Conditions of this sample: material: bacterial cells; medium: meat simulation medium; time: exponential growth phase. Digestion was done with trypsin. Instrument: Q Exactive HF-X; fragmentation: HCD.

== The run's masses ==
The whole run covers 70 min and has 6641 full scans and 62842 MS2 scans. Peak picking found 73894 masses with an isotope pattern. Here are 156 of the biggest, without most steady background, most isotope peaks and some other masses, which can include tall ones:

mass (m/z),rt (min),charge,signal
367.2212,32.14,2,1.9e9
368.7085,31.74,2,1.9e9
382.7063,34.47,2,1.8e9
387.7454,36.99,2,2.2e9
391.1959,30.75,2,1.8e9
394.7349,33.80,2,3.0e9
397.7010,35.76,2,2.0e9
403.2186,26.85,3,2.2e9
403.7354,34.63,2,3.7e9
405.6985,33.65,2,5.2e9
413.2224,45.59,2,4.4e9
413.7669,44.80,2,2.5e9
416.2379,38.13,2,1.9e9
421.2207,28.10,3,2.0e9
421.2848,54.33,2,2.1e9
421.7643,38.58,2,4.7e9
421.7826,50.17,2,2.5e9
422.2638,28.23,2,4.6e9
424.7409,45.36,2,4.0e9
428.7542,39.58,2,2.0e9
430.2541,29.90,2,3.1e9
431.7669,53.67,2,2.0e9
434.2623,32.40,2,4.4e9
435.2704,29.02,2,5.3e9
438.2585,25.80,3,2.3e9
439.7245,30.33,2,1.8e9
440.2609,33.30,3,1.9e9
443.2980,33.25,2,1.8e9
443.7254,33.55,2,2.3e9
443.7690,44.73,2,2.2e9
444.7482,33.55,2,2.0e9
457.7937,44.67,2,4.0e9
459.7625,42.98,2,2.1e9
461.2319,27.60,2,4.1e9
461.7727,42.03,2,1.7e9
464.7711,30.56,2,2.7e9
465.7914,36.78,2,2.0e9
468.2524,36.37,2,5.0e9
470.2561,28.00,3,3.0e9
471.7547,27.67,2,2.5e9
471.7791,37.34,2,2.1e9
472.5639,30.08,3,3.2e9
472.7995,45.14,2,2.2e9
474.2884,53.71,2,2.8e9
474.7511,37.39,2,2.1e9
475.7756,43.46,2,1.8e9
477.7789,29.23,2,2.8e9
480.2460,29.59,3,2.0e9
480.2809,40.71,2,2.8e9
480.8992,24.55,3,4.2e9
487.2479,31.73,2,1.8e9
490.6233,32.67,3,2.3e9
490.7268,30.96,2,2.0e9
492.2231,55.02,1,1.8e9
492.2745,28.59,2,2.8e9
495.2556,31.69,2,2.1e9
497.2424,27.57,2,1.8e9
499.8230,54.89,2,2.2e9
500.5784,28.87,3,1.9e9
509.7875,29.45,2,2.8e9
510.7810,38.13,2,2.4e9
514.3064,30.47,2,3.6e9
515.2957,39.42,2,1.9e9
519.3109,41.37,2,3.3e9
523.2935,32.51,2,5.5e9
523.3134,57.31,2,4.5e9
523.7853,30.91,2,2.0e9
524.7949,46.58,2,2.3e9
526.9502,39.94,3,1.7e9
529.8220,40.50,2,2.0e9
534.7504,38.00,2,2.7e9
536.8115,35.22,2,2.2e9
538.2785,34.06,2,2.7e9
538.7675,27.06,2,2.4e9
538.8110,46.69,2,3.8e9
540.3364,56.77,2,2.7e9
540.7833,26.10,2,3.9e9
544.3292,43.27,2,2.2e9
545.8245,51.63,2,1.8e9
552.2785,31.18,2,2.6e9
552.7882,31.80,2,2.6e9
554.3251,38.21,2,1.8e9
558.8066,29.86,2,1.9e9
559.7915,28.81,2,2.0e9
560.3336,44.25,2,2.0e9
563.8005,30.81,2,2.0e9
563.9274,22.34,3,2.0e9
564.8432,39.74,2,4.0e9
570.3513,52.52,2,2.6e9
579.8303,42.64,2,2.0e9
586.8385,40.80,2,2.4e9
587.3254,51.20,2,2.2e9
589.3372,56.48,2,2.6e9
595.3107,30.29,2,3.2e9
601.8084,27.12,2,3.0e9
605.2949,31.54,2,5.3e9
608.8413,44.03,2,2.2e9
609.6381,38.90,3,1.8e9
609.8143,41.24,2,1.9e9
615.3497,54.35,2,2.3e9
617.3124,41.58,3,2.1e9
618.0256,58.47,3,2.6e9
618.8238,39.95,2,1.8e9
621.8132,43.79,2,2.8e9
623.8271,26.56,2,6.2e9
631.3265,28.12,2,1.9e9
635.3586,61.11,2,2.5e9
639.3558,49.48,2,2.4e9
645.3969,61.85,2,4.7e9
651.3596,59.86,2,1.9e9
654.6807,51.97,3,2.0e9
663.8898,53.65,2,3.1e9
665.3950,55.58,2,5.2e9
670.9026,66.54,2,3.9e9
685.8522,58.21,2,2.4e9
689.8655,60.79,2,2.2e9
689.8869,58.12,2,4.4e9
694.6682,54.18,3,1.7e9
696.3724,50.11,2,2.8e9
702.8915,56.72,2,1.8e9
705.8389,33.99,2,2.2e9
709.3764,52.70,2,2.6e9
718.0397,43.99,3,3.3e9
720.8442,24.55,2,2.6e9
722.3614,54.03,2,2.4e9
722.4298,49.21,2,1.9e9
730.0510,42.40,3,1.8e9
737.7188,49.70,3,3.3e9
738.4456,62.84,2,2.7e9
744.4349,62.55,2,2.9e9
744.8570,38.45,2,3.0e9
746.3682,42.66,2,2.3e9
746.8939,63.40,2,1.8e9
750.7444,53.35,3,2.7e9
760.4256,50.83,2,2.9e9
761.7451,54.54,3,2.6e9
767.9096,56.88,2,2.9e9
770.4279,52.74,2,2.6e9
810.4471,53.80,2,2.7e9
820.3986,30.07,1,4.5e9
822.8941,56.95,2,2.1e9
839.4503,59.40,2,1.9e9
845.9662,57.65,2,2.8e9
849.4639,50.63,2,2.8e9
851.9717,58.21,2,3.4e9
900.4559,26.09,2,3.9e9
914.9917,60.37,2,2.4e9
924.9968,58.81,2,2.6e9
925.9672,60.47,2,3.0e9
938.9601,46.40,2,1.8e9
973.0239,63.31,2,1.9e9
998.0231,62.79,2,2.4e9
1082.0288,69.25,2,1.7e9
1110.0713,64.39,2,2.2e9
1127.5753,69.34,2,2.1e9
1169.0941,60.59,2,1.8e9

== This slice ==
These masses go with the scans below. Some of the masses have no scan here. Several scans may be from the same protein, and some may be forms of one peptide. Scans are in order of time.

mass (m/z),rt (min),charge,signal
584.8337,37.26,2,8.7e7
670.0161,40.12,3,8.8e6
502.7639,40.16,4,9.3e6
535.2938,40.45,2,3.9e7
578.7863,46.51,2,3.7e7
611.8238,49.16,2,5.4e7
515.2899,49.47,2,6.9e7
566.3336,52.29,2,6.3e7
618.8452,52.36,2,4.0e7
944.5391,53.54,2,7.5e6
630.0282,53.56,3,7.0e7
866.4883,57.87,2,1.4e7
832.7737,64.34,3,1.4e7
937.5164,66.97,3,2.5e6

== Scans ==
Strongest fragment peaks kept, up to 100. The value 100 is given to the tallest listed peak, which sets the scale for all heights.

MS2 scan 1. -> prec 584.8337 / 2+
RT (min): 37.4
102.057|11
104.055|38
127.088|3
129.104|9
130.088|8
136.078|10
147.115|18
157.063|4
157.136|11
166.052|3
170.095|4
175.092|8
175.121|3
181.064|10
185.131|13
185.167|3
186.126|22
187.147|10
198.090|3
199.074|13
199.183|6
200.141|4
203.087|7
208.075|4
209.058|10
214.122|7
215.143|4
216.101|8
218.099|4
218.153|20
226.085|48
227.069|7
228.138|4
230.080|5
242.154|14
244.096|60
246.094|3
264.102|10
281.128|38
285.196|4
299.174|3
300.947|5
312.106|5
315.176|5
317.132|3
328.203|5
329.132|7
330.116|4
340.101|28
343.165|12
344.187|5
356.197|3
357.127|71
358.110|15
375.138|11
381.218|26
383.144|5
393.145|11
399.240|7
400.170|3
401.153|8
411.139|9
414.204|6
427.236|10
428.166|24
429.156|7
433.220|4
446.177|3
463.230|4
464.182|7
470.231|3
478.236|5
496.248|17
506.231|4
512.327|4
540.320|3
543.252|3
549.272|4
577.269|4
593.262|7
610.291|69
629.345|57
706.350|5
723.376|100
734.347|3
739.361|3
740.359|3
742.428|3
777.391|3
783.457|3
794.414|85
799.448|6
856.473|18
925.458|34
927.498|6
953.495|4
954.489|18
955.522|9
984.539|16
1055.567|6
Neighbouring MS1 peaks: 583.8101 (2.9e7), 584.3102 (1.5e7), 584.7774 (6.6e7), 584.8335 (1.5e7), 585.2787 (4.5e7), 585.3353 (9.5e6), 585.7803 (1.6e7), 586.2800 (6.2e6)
Identified fragments:
mz,ion
157.136,a2
175.121,y1
185.131,b2
242.154,b3
315.176,y7^2
399.240,a6
427.236,b6
433.220,y5
512.327,a7
540.320,b7
629.345,y7
742.428,y8
799.448,y9
856.473,y10
927.498,y11
984.539,y12
1055.567,y13
Proposed peptide: IAGAGGLPVGSGGR
Probability: 90%
Also possible: -
Protein: Probable tRNA sulfurtransferase (thiI, A0AAW9JY19)
Likely also present: ENMALNDYAK (2+), giving y1 147.115, y2 218.153, b2 244.096, b3 375.138, y3 381.218, b4 446.177, y4 496.248, y5 610.291, y6 723.376, y7 794.414, y8 925.458

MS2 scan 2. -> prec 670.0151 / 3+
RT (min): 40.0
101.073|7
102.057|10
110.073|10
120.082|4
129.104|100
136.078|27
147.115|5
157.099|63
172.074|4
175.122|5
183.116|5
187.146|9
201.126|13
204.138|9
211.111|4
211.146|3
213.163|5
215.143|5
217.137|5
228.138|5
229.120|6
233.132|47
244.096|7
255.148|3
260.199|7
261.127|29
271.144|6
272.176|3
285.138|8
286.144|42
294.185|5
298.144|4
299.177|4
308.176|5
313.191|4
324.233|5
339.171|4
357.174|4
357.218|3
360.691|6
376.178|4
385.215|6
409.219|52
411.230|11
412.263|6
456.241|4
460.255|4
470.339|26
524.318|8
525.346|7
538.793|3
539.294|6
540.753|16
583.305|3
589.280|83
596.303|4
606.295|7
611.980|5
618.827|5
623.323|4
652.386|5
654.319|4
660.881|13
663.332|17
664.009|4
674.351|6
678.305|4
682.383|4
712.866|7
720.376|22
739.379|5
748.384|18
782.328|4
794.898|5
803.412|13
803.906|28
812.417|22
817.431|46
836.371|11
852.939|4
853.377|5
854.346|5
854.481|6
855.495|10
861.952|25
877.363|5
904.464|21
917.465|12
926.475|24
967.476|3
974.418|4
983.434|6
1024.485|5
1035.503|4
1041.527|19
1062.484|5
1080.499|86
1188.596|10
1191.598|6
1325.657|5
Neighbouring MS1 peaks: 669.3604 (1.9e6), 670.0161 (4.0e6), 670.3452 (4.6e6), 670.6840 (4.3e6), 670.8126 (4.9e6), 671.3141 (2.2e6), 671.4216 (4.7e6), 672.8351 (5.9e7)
Identified fragments:
mz,ion
101.073,imm(Q)
102.057,imm(E)
110.073,imm(H)
120.082,imm(F)
129.104,a2
136.078,imm(Y)
157.099,b2
175.122,y1
201.126,internal VE-CO
211.111,internal VE-H2O
228.138,internal VQ
229.120,internal VE
233.132,internal PY-CO
255.148,y2-NH3
261.127,internal PY
272.176,y2
285.138,internal HF
286.144,b3
299.177,internal VQA
308.176,internal AVH
357.218,a4
360.691,y6^2
385.215,b4
409.219,y7^2
460.255,y4
596.303,b11^2
606.295,y5-NH3
623.323,y5
663.332,y11^2
664.009,parent-H2O^3
712.866,y12^2
720.376,y6
739.379,y13-H2O^2
748.384,y13^2
803.412,b8-NH3
803.906,y14-NH3^2
812.417,y14^2
817.431,y7
852.939,y15-H2O^2
861.952,y15^2
904.464,y8
917.465,b17^2
926.475,y16^2
1041.527,y9
1188.596,y10
1191.598,b11
1325.657,y11
Proposed peptide: GVEVQAVHFHSPPYTSPR
Probability: 99%
Also possible: -
Protein: Probable tRNA sulfurtransferase (thiI, A0AAW9JY19)

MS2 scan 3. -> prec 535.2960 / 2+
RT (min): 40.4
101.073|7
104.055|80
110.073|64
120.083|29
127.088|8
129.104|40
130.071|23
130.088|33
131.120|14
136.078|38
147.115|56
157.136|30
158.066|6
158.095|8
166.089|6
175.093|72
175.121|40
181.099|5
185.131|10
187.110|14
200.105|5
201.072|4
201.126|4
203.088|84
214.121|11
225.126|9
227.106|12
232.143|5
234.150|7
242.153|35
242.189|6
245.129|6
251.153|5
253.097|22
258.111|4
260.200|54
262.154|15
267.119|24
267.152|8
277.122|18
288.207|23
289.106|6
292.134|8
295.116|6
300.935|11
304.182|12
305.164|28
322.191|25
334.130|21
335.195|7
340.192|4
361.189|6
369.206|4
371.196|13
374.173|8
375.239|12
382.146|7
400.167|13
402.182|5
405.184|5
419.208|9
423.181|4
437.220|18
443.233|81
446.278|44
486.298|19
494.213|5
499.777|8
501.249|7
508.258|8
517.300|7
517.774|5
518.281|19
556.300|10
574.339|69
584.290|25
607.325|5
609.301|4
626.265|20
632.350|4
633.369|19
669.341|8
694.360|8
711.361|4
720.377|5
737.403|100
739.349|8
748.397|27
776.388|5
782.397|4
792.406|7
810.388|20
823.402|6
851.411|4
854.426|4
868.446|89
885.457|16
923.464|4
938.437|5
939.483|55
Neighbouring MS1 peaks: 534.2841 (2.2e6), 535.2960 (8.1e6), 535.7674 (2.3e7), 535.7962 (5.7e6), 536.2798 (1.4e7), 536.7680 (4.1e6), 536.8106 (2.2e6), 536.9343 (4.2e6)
Identified fragments:
mz,ion
110.073,imm(H)
120.083,imm(F)
129.104,y1-H2O
130.088,y1-NH3
147.115,y1
157.136,a2
185.131,b2
242.189,y2-H2O
260.200,y2
304.182,b3-H2O
322.191,b3
340.192,internal PEI
374.173,internal FPE
400.167,internal HDF
419.208,b4-H2O
437.220,b4
443.233,y7^2
486.298,y4
499.777,y8^2
584.290,b5
633.369,y5
748.397,y6
782.397,a7
810.388,b7
885.457,y7
Proposed peptide: ALHDFPEIK
Probability: 99%
Also possible: -
Protein: Probable tRNA sulfurtransferase (thiI, A0AAW9JY19)

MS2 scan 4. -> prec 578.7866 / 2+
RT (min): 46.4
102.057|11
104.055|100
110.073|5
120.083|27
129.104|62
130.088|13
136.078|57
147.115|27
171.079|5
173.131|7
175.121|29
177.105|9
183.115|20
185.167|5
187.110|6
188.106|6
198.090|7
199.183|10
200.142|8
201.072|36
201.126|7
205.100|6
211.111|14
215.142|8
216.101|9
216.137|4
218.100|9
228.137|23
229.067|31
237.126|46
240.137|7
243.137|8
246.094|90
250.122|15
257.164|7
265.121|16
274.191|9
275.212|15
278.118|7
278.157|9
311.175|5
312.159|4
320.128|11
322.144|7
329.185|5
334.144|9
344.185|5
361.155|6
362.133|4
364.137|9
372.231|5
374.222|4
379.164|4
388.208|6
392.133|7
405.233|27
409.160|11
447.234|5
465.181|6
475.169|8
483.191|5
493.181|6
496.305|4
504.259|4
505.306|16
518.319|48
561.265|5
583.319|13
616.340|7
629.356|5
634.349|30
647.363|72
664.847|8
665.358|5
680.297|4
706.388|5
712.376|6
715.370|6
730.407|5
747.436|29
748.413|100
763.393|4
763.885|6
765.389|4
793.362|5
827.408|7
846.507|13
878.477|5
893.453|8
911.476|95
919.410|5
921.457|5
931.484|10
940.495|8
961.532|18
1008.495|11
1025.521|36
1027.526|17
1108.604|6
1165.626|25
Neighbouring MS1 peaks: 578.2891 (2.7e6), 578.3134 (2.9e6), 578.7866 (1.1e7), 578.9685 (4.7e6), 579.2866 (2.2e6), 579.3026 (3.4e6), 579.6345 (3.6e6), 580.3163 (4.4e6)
Identified fragments:
mz,ion
102.057,imm(E)
104.055,imm(M)
136.078,imm(Y)
175.121,y1
215.142,internal EI-CO
218.100,a2
229.067,b2-NH3
237.126,internal YT-CO
243.137,internal EI
246.094,b2
250.122,internal NY-CO
257.164,y2-NH3
265.121,internal YT
274.191,y2
278.118,internal NY
344.185,internal TEI
361.155,internal NYT-H2O
379.164,internal NYT
388.208,y3-NH3
392.133,b3-NH3
405.233,y3
409.160,b3
447.234,y7-H2O^2
493.181,b4-NH3
504.259,y8-H2O^2
518.319,y4
629.356,y5-H2O
647.363,y5
730.407,y6-H2O
748.413,y6
911.476,y7
1008.495,y8-NH3
1025.521,y8
Proposed peptide: MNYTEIMVR
Probability: 99%
Also possible: -
Protein: Probable tRNA sulfurtransferase (thiI, A0AAW9JY19)

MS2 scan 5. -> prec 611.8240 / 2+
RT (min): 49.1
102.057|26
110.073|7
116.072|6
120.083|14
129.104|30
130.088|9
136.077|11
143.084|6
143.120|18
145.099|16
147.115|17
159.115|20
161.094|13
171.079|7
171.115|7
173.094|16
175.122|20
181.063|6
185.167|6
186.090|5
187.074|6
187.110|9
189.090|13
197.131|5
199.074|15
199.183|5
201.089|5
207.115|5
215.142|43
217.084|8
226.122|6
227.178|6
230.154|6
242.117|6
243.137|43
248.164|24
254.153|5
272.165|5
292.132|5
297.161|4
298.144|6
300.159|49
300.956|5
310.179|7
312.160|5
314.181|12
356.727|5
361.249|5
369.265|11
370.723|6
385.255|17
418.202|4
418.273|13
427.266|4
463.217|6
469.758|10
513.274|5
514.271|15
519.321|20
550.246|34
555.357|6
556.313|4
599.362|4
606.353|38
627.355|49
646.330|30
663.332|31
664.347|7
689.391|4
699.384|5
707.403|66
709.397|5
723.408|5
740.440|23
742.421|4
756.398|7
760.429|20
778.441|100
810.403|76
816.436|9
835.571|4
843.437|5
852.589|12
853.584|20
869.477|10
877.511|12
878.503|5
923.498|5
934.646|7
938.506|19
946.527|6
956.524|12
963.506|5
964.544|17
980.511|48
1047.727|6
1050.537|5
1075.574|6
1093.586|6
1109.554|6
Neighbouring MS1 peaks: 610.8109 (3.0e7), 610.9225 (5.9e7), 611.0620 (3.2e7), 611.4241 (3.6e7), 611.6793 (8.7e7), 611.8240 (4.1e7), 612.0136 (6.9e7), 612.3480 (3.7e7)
Identified fragments:
mz,ion
102.057,imm(E)
120.083,imm(F)
175.122,y1
215.142,a2
243.137,b2
272.165,a3
300.159,b3
463.217,y3
550.246,y4
663.332,y5
742.421,b7-H2O
760.429,b7
810.403,y6
980.511,y8
1109.554,y9
Proposed peptide: LEGIFLSC(+57.02)QR
Probability: 98%
Also possible: -
Protein: Probable tRNA sulfurtransferase (thiI, A0AAW9JY19)
Likely also present: ANKAELIESVATSTGLTK (3+), giving y1 147.115, b2 186.090, y2 248.164, y3 361.249, y4 418.273, b5 514.271, y5 519.321, y6 606.353, b6 627.355, y7 707.403, b7 740.440, y8 778.441, y9 877.511, y10 964.544, y11 1093.586

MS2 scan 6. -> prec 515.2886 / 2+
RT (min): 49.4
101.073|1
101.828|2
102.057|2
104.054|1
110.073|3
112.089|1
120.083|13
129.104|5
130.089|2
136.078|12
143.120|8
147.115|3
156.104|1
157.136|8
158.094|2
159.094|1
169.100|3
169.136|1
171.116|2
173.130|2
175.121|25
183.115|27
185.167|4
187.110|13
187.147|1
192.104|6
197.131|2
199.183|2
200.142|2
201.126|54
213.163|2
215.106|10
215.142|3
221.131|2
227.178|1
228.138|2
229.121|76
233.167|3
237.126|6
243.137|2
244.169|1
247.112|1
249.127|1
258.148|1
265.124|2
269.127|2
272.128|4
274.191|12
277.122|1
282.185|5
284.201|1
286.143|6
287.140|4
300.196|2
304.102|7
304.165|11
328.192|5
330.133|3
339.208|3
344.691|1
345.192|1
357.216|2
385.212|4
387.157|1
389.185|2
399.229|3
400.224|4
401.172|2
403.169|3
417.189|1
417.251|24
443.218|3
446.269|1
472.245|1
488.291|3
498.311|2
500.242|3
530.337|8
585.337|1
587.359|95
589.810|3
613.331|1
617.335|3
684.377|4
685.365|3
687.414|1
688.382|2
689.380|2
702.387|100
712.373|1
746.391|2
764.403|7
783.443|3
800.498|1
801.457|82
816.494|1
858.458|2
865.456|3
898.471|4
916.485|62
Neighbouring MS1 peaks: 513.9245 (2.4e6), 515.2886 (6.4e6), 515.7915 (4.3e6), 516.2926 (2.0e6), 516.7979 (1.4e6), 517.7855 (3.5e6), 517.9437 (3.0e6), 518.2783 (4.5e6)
Identified fragments:
mz,ion
102.057,imm(E)
112.089,imm(R-NH3)
143.120,internal GL-CO
158.094,y1-NH3
171.116,internal GL
175.121,y1
187.110,internal DV-CO
199.183,internal LI-CO
201.126,a2
215.106,internal DV
215.142,internal IE-CO
227.178,internal LI
229.121,b2
243.137,internal IE
272.128,internal VDG
284.201,internal GLI
286.143,internal DGL
287.140,y2-NH3
300.196,a3
304.165,y2
328.192,b3
330.133,internal DVD
385.212,internal VDGL
387.157,internal DVDG
399.229,internal DGLI
400.224,y3-NH3
417.251,y3
443.218,b4
472.245,a5
500.242,b5
530.337,y4
587.359,y5
613.331,b6
684.377,y6-H2O
685.365,y6-NH3
702.387,y6
783.443,y7-H2O
801.457,y7
898.471,y8-H2O
916.485,y8
Proposed peptide: LDVDGLIER
Probability: 99%
Also possible: -
Protein: Probable tRNA sulfurtransferase (thiI, A0AAW9JY19)

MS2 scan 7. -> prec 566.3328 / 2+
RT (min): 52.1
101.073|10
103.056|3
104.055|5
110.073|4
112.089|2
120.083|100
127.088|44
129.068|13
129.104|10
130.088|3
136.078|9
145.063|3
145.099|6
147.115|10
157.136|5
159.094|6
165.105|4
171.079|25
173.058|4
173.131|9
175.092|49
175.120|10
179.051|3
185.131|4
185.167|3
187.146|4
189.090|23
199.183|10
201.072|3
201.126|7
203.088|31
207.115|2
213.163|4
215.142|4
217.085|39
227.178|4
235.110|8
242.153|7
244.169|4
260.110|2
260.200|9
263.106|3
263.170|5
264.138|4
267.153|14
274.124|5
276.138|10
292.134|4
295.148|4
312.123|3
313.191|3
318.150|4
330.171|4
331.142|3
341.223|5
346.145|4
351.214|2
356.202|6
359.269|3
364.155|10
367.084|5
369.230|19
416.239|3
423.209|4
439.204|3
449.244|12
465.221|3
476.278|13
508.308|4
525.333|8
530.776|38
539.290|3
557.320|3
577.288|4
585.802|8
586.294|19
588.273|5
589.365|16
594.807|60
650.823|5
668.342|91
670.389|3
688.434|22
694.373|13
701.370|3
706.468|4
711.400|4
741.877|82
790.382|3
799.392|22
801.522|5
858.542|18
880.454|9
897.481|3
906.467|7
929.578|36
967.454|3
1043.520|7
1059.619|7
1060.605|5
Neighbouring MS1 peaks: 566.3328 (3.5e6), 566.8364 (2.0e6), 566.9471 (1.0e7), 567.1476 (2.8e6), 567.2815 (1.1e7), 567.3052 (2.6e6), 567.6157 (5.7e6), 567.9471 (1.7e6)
Identified fragments:
mz,ion
104.055,imm(M)
129.104,y1-H2O
130.088,y1-NH3
147.115,y1
175.092,a2
203.088,b2
260.200,y2
274.124,b3
476.278,y4
589.365,y5
688.434,y6
801.522,y7
858.542,y8
929.578,y9
Proposed peptide: AMAGLVISEIK
Probability: 99%
Also possible: -
Protein: Probable tRNA sulfurtransferase (thiI, A0AAW9JY19)
Likely also present: TDFFQYWGERPPR (3+), giving y1 175.120, b2 217.085, b3 364.155, y3 369.230, y4 525.333, y6 711.400, y7 897.481

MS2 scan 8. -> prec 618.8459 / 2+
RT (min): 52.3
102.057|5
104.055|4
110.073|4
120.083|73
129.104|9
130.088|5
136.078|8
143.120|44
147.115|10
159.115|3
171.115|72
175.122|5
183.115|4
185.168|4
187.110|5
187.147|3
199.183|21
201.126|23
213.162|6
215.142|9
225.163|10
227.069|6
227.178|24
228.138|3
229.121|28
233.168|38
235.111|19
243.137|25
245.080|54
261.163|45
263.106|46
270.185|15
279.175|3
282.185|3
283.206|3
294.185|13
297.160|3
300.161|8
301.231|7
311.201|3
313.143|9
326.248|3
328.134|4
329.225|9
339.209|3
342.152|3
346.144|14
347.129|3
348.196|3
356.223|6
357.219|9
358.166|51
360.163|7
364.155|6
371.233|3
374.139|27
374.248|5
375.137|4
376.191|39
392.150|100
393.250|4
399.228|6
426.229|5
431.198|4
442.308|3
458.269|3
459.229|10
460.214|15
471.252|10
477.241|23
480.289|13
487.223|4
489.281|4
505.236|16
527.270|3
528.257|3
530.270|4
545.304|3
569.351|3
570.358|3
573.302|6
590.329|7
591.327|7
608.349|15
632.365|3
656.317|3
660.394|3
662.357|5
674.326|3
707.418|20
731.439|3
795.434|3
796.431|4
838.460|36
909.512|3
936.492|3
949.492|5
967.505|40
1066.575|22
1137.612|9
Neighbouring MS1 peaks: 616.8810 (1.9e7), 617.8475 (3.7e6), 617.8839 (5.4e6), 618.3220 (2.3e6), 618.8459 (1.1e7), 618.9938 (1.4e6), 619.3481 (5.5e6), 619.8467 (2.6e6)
Identified fragments:
mz,ion
102.057,imm(E)
104.055,imm(M)
120.083,imm(F)
129.104,y1-H2O
130.088,y1-NH3
143.120,a2
147.115,y1
171.115,b2
270.185,b3
294.185,y2
300.161,internal AVE
342.152,internal VEM-H2O
360.163,internal VEM
371.233,a4
399.228,b4
480.289,y4
530.270,b5
591.327,y5-NH3
608.349,y5
707.418,y6
838.460,y7
949.492,y8-H2O
967.505,y8
1066.575,y9
1137.612,y10
Proposed peptide: VAVEMVQSVFK
Probability: 99%
Also possible: -
Protein: Probable tRNA sulfurtransferase (thiI, A0AAW9JY19)

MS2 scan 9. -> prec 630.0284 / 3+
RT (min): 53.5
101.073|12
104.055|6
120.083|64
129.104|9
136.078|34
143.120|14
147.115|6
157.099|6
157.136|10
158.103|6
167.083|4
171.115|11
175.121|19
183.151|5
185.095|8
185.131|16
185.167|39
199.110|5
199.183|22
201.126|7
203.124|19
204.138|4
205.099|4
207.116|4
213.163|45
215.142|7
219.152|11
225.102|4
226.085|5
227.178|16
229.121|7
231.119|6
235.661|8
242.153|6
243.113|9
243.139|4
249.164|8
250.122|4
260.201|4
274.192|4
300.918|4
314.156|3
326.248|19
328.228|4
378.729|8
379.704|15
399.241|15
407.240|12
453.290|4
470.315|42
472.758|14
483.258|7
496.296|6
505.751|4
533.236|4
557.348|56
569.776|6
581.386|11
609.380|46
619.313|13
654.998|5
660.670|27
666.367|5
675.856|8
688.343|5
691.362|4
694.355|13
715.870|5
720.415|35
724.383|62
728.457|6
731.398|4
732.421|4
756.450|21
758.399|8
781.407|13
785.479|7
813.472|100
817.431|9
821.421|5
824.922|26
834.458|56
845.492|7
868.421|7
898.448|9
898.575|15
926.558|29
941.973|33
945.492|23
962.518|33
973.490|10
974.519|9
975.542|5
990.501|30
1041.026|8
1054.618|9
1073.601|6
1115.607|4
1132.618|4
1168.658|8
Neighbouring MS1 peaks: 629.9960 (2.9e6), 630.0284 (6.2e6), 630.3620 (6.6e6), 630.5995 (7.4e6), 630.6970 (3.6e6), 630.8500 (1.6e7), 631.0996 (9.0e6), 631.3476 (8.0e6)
Identified fragments:
mz,ion
101.073,imm(Q)
120.083,imm(F)
136.078,imm(Y)
143.120,internal GI-CO
157.099,internal SP-CO
167.083,internal SP-H2O
171.115,internal GI
175.121,y1
185.095,internal SP
205.099,internal FG
215.142,internal LE-CO
235.661,y4^2
242.153,internal IQ
243.113,internal QN
243.139,internal LE
274.192,y2
378.729,b6^2
399.241,b3
407.240,b7^2
453.290,y4-NH3
470.315,y4
472.758,y8-H2O^2
496.296,b4
557.348,y5
581.386,a5
609.380,b5
666.367,b11^2
720.415,y6
728.457,a6
756.450,b6
785.479,a7
813.472,b7
817.431,y7-NH3
834.458,y7
926.558,b8
945.492,y8-NH3
962.518,y8
1054.618,b9
1115.607,y10-NH3
1132.618,y10
1168.658,b10
Proposed peptide: RLEPIFGIQNYSPVVR
Probability: 99%
Also possible: -
Protein: Probable tRNA sulfurtransferase (thiI, A0AAW9JY19)

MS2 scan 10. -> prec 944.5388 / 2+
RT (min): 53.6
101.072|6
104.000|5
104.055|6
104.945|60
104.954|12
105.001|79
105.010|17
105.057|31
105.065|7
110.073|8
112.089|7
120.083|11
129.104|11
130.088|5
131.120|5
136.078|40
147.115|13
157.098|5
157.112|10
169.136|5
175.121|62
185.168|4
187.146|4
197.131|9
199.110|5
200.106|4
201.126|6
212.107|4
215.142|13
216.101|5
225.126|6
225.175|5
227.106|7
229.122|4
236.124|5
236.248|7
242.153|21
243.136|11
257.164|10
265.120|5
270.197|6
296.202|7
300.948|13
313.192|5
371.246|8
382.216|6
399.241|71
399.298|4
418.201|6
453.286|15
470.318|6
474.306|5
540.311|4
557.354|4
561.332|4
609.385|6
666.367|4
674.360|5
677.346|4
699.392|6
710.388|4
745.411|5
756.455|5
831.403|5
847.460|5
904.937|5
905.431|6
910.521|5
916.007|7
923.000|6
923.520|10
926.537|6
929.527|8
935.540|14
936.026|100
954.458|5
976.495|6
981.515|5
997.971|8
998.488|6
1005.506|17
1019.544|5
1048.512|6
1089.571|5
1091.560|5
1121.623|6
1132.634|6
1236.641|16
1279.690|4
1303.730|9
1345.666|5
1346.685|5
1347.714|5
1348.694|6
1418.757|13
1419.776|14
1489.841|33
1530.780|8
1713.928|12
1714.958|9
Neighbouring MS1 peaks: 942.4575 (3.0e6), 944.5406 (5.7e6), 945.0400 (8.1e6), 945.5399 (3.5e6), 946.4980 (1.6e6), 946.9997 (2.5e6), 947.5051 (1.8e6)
The same neutral mass as scan 9, in a different charge state and at about the same time. Recurring here: scan 9's b5, b6, b8, b11^2, y1, y4, y5 and y10.
Identified fragments:
mz,ion
101.072,imm(Q)
112.089,imm(R-NH3)
120.083,imm(F)
136.078,imm(Y)
157.112,y1-H2O
175.121,y1
257.164,y2-NH3
270.197,b2
296.202,internal PVV
371.246,a3
382.216,b3-NH3
399.241,b3
453.286,y4-NH3
470.318,y4
540.311,y5-NH3
557.354,y5
609.385,b5
666.367,b11^2
745.411,y13^2
756.455,b6
926.537,b8
935.540,parent-H2O^2
936.026,parent-NH3^2
1132.634,y10
1279.690,y11
1418.757,b12
1489.841,y13
1713.928,b15
1714.958,y15-NH3
Proposed peptide: RLEPIFGIQNYSPVVR
Probability: 99%
Also possible: -
Protein: Probable tRNA sulfurtransferase (thiI, A0AAW9JY19)

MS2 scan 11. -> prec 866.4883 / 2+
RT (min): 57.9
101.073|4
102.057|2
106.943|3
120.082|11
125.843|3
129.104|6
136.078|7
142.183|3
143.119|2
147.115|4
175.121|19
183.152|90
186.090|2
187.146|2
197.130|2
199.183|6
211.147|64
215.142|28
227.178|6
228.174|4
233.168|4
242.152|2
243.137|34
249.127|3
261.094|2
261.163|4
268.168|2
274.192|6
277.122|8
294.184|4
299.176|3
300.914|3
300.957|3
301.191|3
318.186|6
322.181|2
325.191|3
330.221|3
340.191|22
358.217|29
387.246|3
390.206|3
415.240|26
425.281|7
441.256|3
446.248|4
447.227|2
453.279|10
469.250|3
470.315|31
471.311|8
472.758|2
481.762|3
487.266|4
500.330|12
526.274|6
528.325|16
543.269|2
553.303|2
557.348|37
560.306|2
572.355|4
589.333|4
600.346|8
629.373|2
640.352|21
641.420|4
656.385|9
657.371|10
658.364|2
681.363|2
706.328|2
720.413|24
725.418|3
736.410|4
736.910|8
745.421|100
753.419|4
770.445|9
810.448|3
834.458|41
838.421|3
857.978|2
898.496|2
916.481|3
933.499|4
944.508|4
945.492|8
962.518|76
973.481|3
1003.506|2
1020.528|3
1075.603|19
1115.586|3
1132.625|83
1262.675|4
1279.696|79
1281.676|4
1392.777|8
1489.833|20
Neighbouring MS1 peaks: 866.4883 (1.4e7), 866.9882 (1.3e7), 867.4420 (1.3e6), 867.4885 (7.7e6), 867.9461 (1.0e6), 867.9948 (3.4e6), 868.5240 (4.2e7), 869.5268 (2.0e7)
Compared with scan 10, the neutral mass is about 156.10 Da lighter. The peaks in common include that scan's y1, y4, y5, y10, y11, y13 and y13^2. Shifted by that mass: that scan's b3 to 243.137 (b2 here), b5 to 453.279 (b4 here), b6 to 600.346 (b5 here).
Identified fragments:
mz,ion
101.073,imm(Q)
102.057,imm(E)
120.082,imm(F)
136.078,imm(Y)
175.121,y1
183.152,internal PI-CO
197.130,internal PV
211.147,internal PI
215.142,a2
233.168,internal IF-CO
242.152,internal IQ
243.137,b2
261.163,internal IF
274.192,y2
299.176,internal GIQ
318.186,internal IFG
322.181,b3-H2O
340.191,b3
358.217,internal PIF
415.240,internal PIFG
425.281,a4
446.248,internal FGIQ
447.227,internal YSPV
453.279,b4
470.315,y4
472.758,y8-H2O^2
481.762,y8^2
528.325,internal PIFGI
557.348,y5
572.355,a5
600.346,b5
629.373,a6
640.352,y11^2
656.385,internal PIFGIQ
657.371,b6
720.413,y6
736.410,y13-H2O^2
736.910,y13-NH3^2
745.421,y13^2
834.458,y7
857.978,parent-NH3^2
944.508,y8-H2O
945.492,y8-NH3
962.518,y8
1075.603,y9
1132.625,y10
1262.675,y11-NH3
1279.696,y11
1392.777,y12
1489.833,y13
Proposed peptide: LEPIFGIQNYSPVVR
Probability: 99%
Also possible: -
Protein: Probable tRNA sulfurtransferase (thiI, A0AAW9JY19)

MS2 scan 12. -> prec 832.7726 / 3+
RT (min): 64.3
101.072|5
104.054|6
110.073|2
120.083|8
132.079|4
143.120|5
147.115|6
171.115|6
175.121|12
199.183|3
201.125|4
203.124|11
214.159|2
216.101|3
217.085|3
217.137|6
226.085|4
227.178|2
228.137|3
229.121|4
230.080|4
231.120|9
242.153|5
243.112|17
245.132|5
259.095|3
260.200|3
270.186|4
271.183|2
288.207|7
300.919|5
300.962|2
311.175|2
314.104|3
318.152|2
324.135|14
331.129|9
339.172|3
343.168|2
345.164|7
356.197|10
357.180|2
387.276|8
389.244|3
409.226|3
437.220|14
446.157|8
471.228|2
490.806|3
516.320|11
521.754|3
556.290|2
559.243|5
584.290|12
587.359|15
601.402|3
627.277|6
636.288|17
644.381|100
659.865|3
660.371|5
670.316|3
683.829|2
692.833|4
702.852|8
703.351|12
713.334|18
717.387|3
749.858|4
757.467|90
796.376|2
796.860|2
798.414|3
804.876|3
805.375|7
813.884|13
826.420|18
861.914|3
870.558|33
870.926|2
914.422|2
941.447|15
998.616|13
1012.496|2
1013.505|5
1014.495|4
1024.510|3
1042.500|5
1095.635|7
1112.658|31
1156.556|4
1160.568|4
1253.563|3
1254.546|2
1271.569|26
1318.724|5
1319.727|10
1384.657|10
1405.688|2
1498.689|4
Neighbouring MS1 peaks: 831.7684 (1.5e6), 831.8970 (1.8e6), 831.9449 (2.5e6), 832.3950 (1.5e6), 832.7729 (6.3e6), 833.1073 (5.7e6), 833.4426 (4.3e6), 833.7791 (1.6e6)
Identified fragments:
mz,ion
101.072,imm(Q)
110.073,imm(H)
120.083,imm(F)
143.120,internal LG-CO
171.115,internal LG
175.121,y1
199.183,internal LL-CO
201.125,internal LD-CO
214.159,internal QL-CO
216.101,internal TN
217.085,internal DT
227.178,internal LL
228.137,internal IN
229.121,internal LD
230.080,internal ND
242.153,internal QL
243.112,internal NQ
271.183,y2-NH3
288.207,y2
324.135,b3
331.129,internal DTN
343.168,internal NDI
356.197,internal INQ
357.180,internal GAEV
387.276,y3
409.226,a4
437.220,b4
446.157,internal DTND
471.228,b8^2
490.806,y9-H2O^2
516.320,y4
521.754,b9^2
584.290,b5
587.359,y5
627.277,b11-H2O^2
636.288,b11^2
644.381,y6
683.829,b12-H2O^2
692.833,b12^2
713.334,b6
749.858,b13^2
757.467,y7
804.876,b14-H2O^2
805.375,b14-NH3^2
813.884,b14^2
826.420,b7
861.914,b15-NH3^2
870.558,y8
941.447,b8
998.616,y9
1014.495,a9
1042.500,b9
1095.635,y10-NH3
1112.658,y10
1253.563,b11-H2O
1254.546,b11-NH3
1271.569,b11
1384.657,b12
1498.689,b13
Proposed peptide: ADHLFELDTNDINQLLGAEVLR
Probability: 99%
Also possible: -
Protein: Probable tRNA sulfurtransferase (thiI, A0AAW9JY19)

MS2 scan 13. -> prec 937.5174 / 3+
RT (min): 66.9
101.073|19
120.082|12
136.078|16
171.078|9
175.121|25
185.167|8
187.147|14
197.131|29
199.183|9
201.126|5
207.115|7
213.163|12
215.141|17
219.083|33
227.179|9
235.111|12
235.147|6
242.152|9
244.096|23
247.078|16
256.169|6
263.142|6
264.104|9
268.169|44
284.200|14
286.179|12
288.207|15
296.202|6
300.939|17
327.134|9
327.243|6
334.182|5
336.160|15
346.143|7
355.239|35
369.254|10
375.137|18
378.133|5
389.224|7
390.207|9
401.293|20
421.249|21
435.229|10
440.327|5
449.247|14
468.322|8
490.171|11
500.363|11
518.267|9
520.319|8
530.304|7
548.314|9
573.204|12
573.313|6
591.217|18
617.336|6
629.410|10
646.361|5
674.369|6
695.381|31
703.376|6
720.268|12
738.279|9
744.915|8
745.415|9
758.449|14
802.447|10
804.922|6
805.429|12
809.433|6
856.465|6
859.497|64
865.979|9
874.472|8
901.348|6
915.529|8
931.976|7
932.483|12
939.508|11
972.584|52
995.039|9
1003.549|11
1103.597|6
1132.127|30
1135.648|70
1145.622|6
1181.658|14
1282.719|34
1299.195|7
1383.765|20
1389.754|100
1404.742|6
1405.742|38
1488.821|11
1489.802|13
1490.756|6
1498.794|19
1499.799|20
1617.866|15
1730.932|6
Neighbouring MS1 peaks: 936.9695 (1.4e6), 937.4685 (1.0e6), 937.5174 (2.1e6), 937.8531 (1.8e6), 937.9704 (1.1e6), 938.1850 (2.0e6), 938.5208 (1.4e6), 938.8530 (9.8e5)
Identified fragments:
mz,ion
101.073,imm(Q)
120.082,imm(F)
136.078,imm(Y)
175.121,y1
187.147,a2
197.131,b2-H2O
215.141,b2
268.169,b3-H2O
286.179,b3
334.182,internal AYV
336.160,internal TAY
389.224,internal IQF
390.207,internal FIE
421.249,a4
435.229,internal TAYV
449.247,b4
518.267,internal QFIE
520.319,a5
530.304,b5-H2O
548.314,b5
573.313,y9^2
674.369,b7-H2O
695.381,y11^2
744.915,y12^2
745.415,y12^2 M+1
802.447,y6
809.433,y13^2
865.979,y14^2
915.529,y7
939.508,y15^2
995.039,y16-NH3^2
1003.549,y16^2
1103.597,y18^2
1132.127,y19^2
1145.622,y9
1181.658,y20^2
1389.754,y11
1404.742,b13-NH3
1488.821,y12
1617.866,y13
1730.932,y14
Proposed peptide: LTAYVGSIQFIEVPFTEIQEEIKR
Probability: 99%
Also possible: -
Protein: Probable tRNA sulfurtransferase (thiI, A0AAW9JY19)
Likely also present: DMQDTFYITEEVLLR (2+), giving b2 247.078, y2 288.207, b3 375.137, y3 401.293, y4 500.363, b5 591.217, b6 738.279, y6 758.449, y7 859.497, b7 901.348, y8 972.584, y9 1135.648, y10 1282.719, y11 1383.765, y12 1498.794

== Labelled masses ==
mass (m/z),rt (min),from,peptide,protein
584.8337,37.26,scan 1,IAGAGGLPVGSGGR,thiI
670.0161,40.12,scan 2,GVEVQAVHFHSPPYTSPR,thiI
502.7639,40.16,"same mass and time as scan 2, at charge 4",GVEVQAVHFHSPPYTSPR,thiI
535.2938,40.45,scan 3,ALHDFPEIK,thiI
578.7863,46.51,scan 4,MNYTEIMVR,thiI
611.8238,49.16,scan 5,LEGIFLSC(+57.02)QR,thiI
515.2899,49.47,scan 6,LDVDGLIER,thiI
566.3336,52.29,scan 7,AMAGLVISEIK,thiI
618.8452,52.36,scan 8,VAVEMVQSVFK,thiI
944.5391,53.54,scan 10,RLEPIFGIQNYSPVVR,thiI
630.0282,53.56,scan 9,RLEPIFGIQNYSPVVR,thiI
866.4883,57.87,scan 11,LEPIFGIQNYSPVVR,thiI
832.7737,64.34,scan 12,ADHLFELDTNDINQLLGAEVLR,thiI
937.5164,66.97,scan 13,LTAYVGSIQFIEVPFTEIQEEIKR,thiI

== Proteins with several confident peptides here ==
- Scans 1, 2, 3, 4, 5, 6, 7, 8, 9, 10, 11, 12 and 13: 12 peptides of Probable tRNA sulfurtransferase (thiI, A0AAW9JY19). These scans cover residues 1-9, 34-42, 65-80, 91-101, 113-134, 156-179, 201-218, 230-253 and 369-388 of its 405 residues.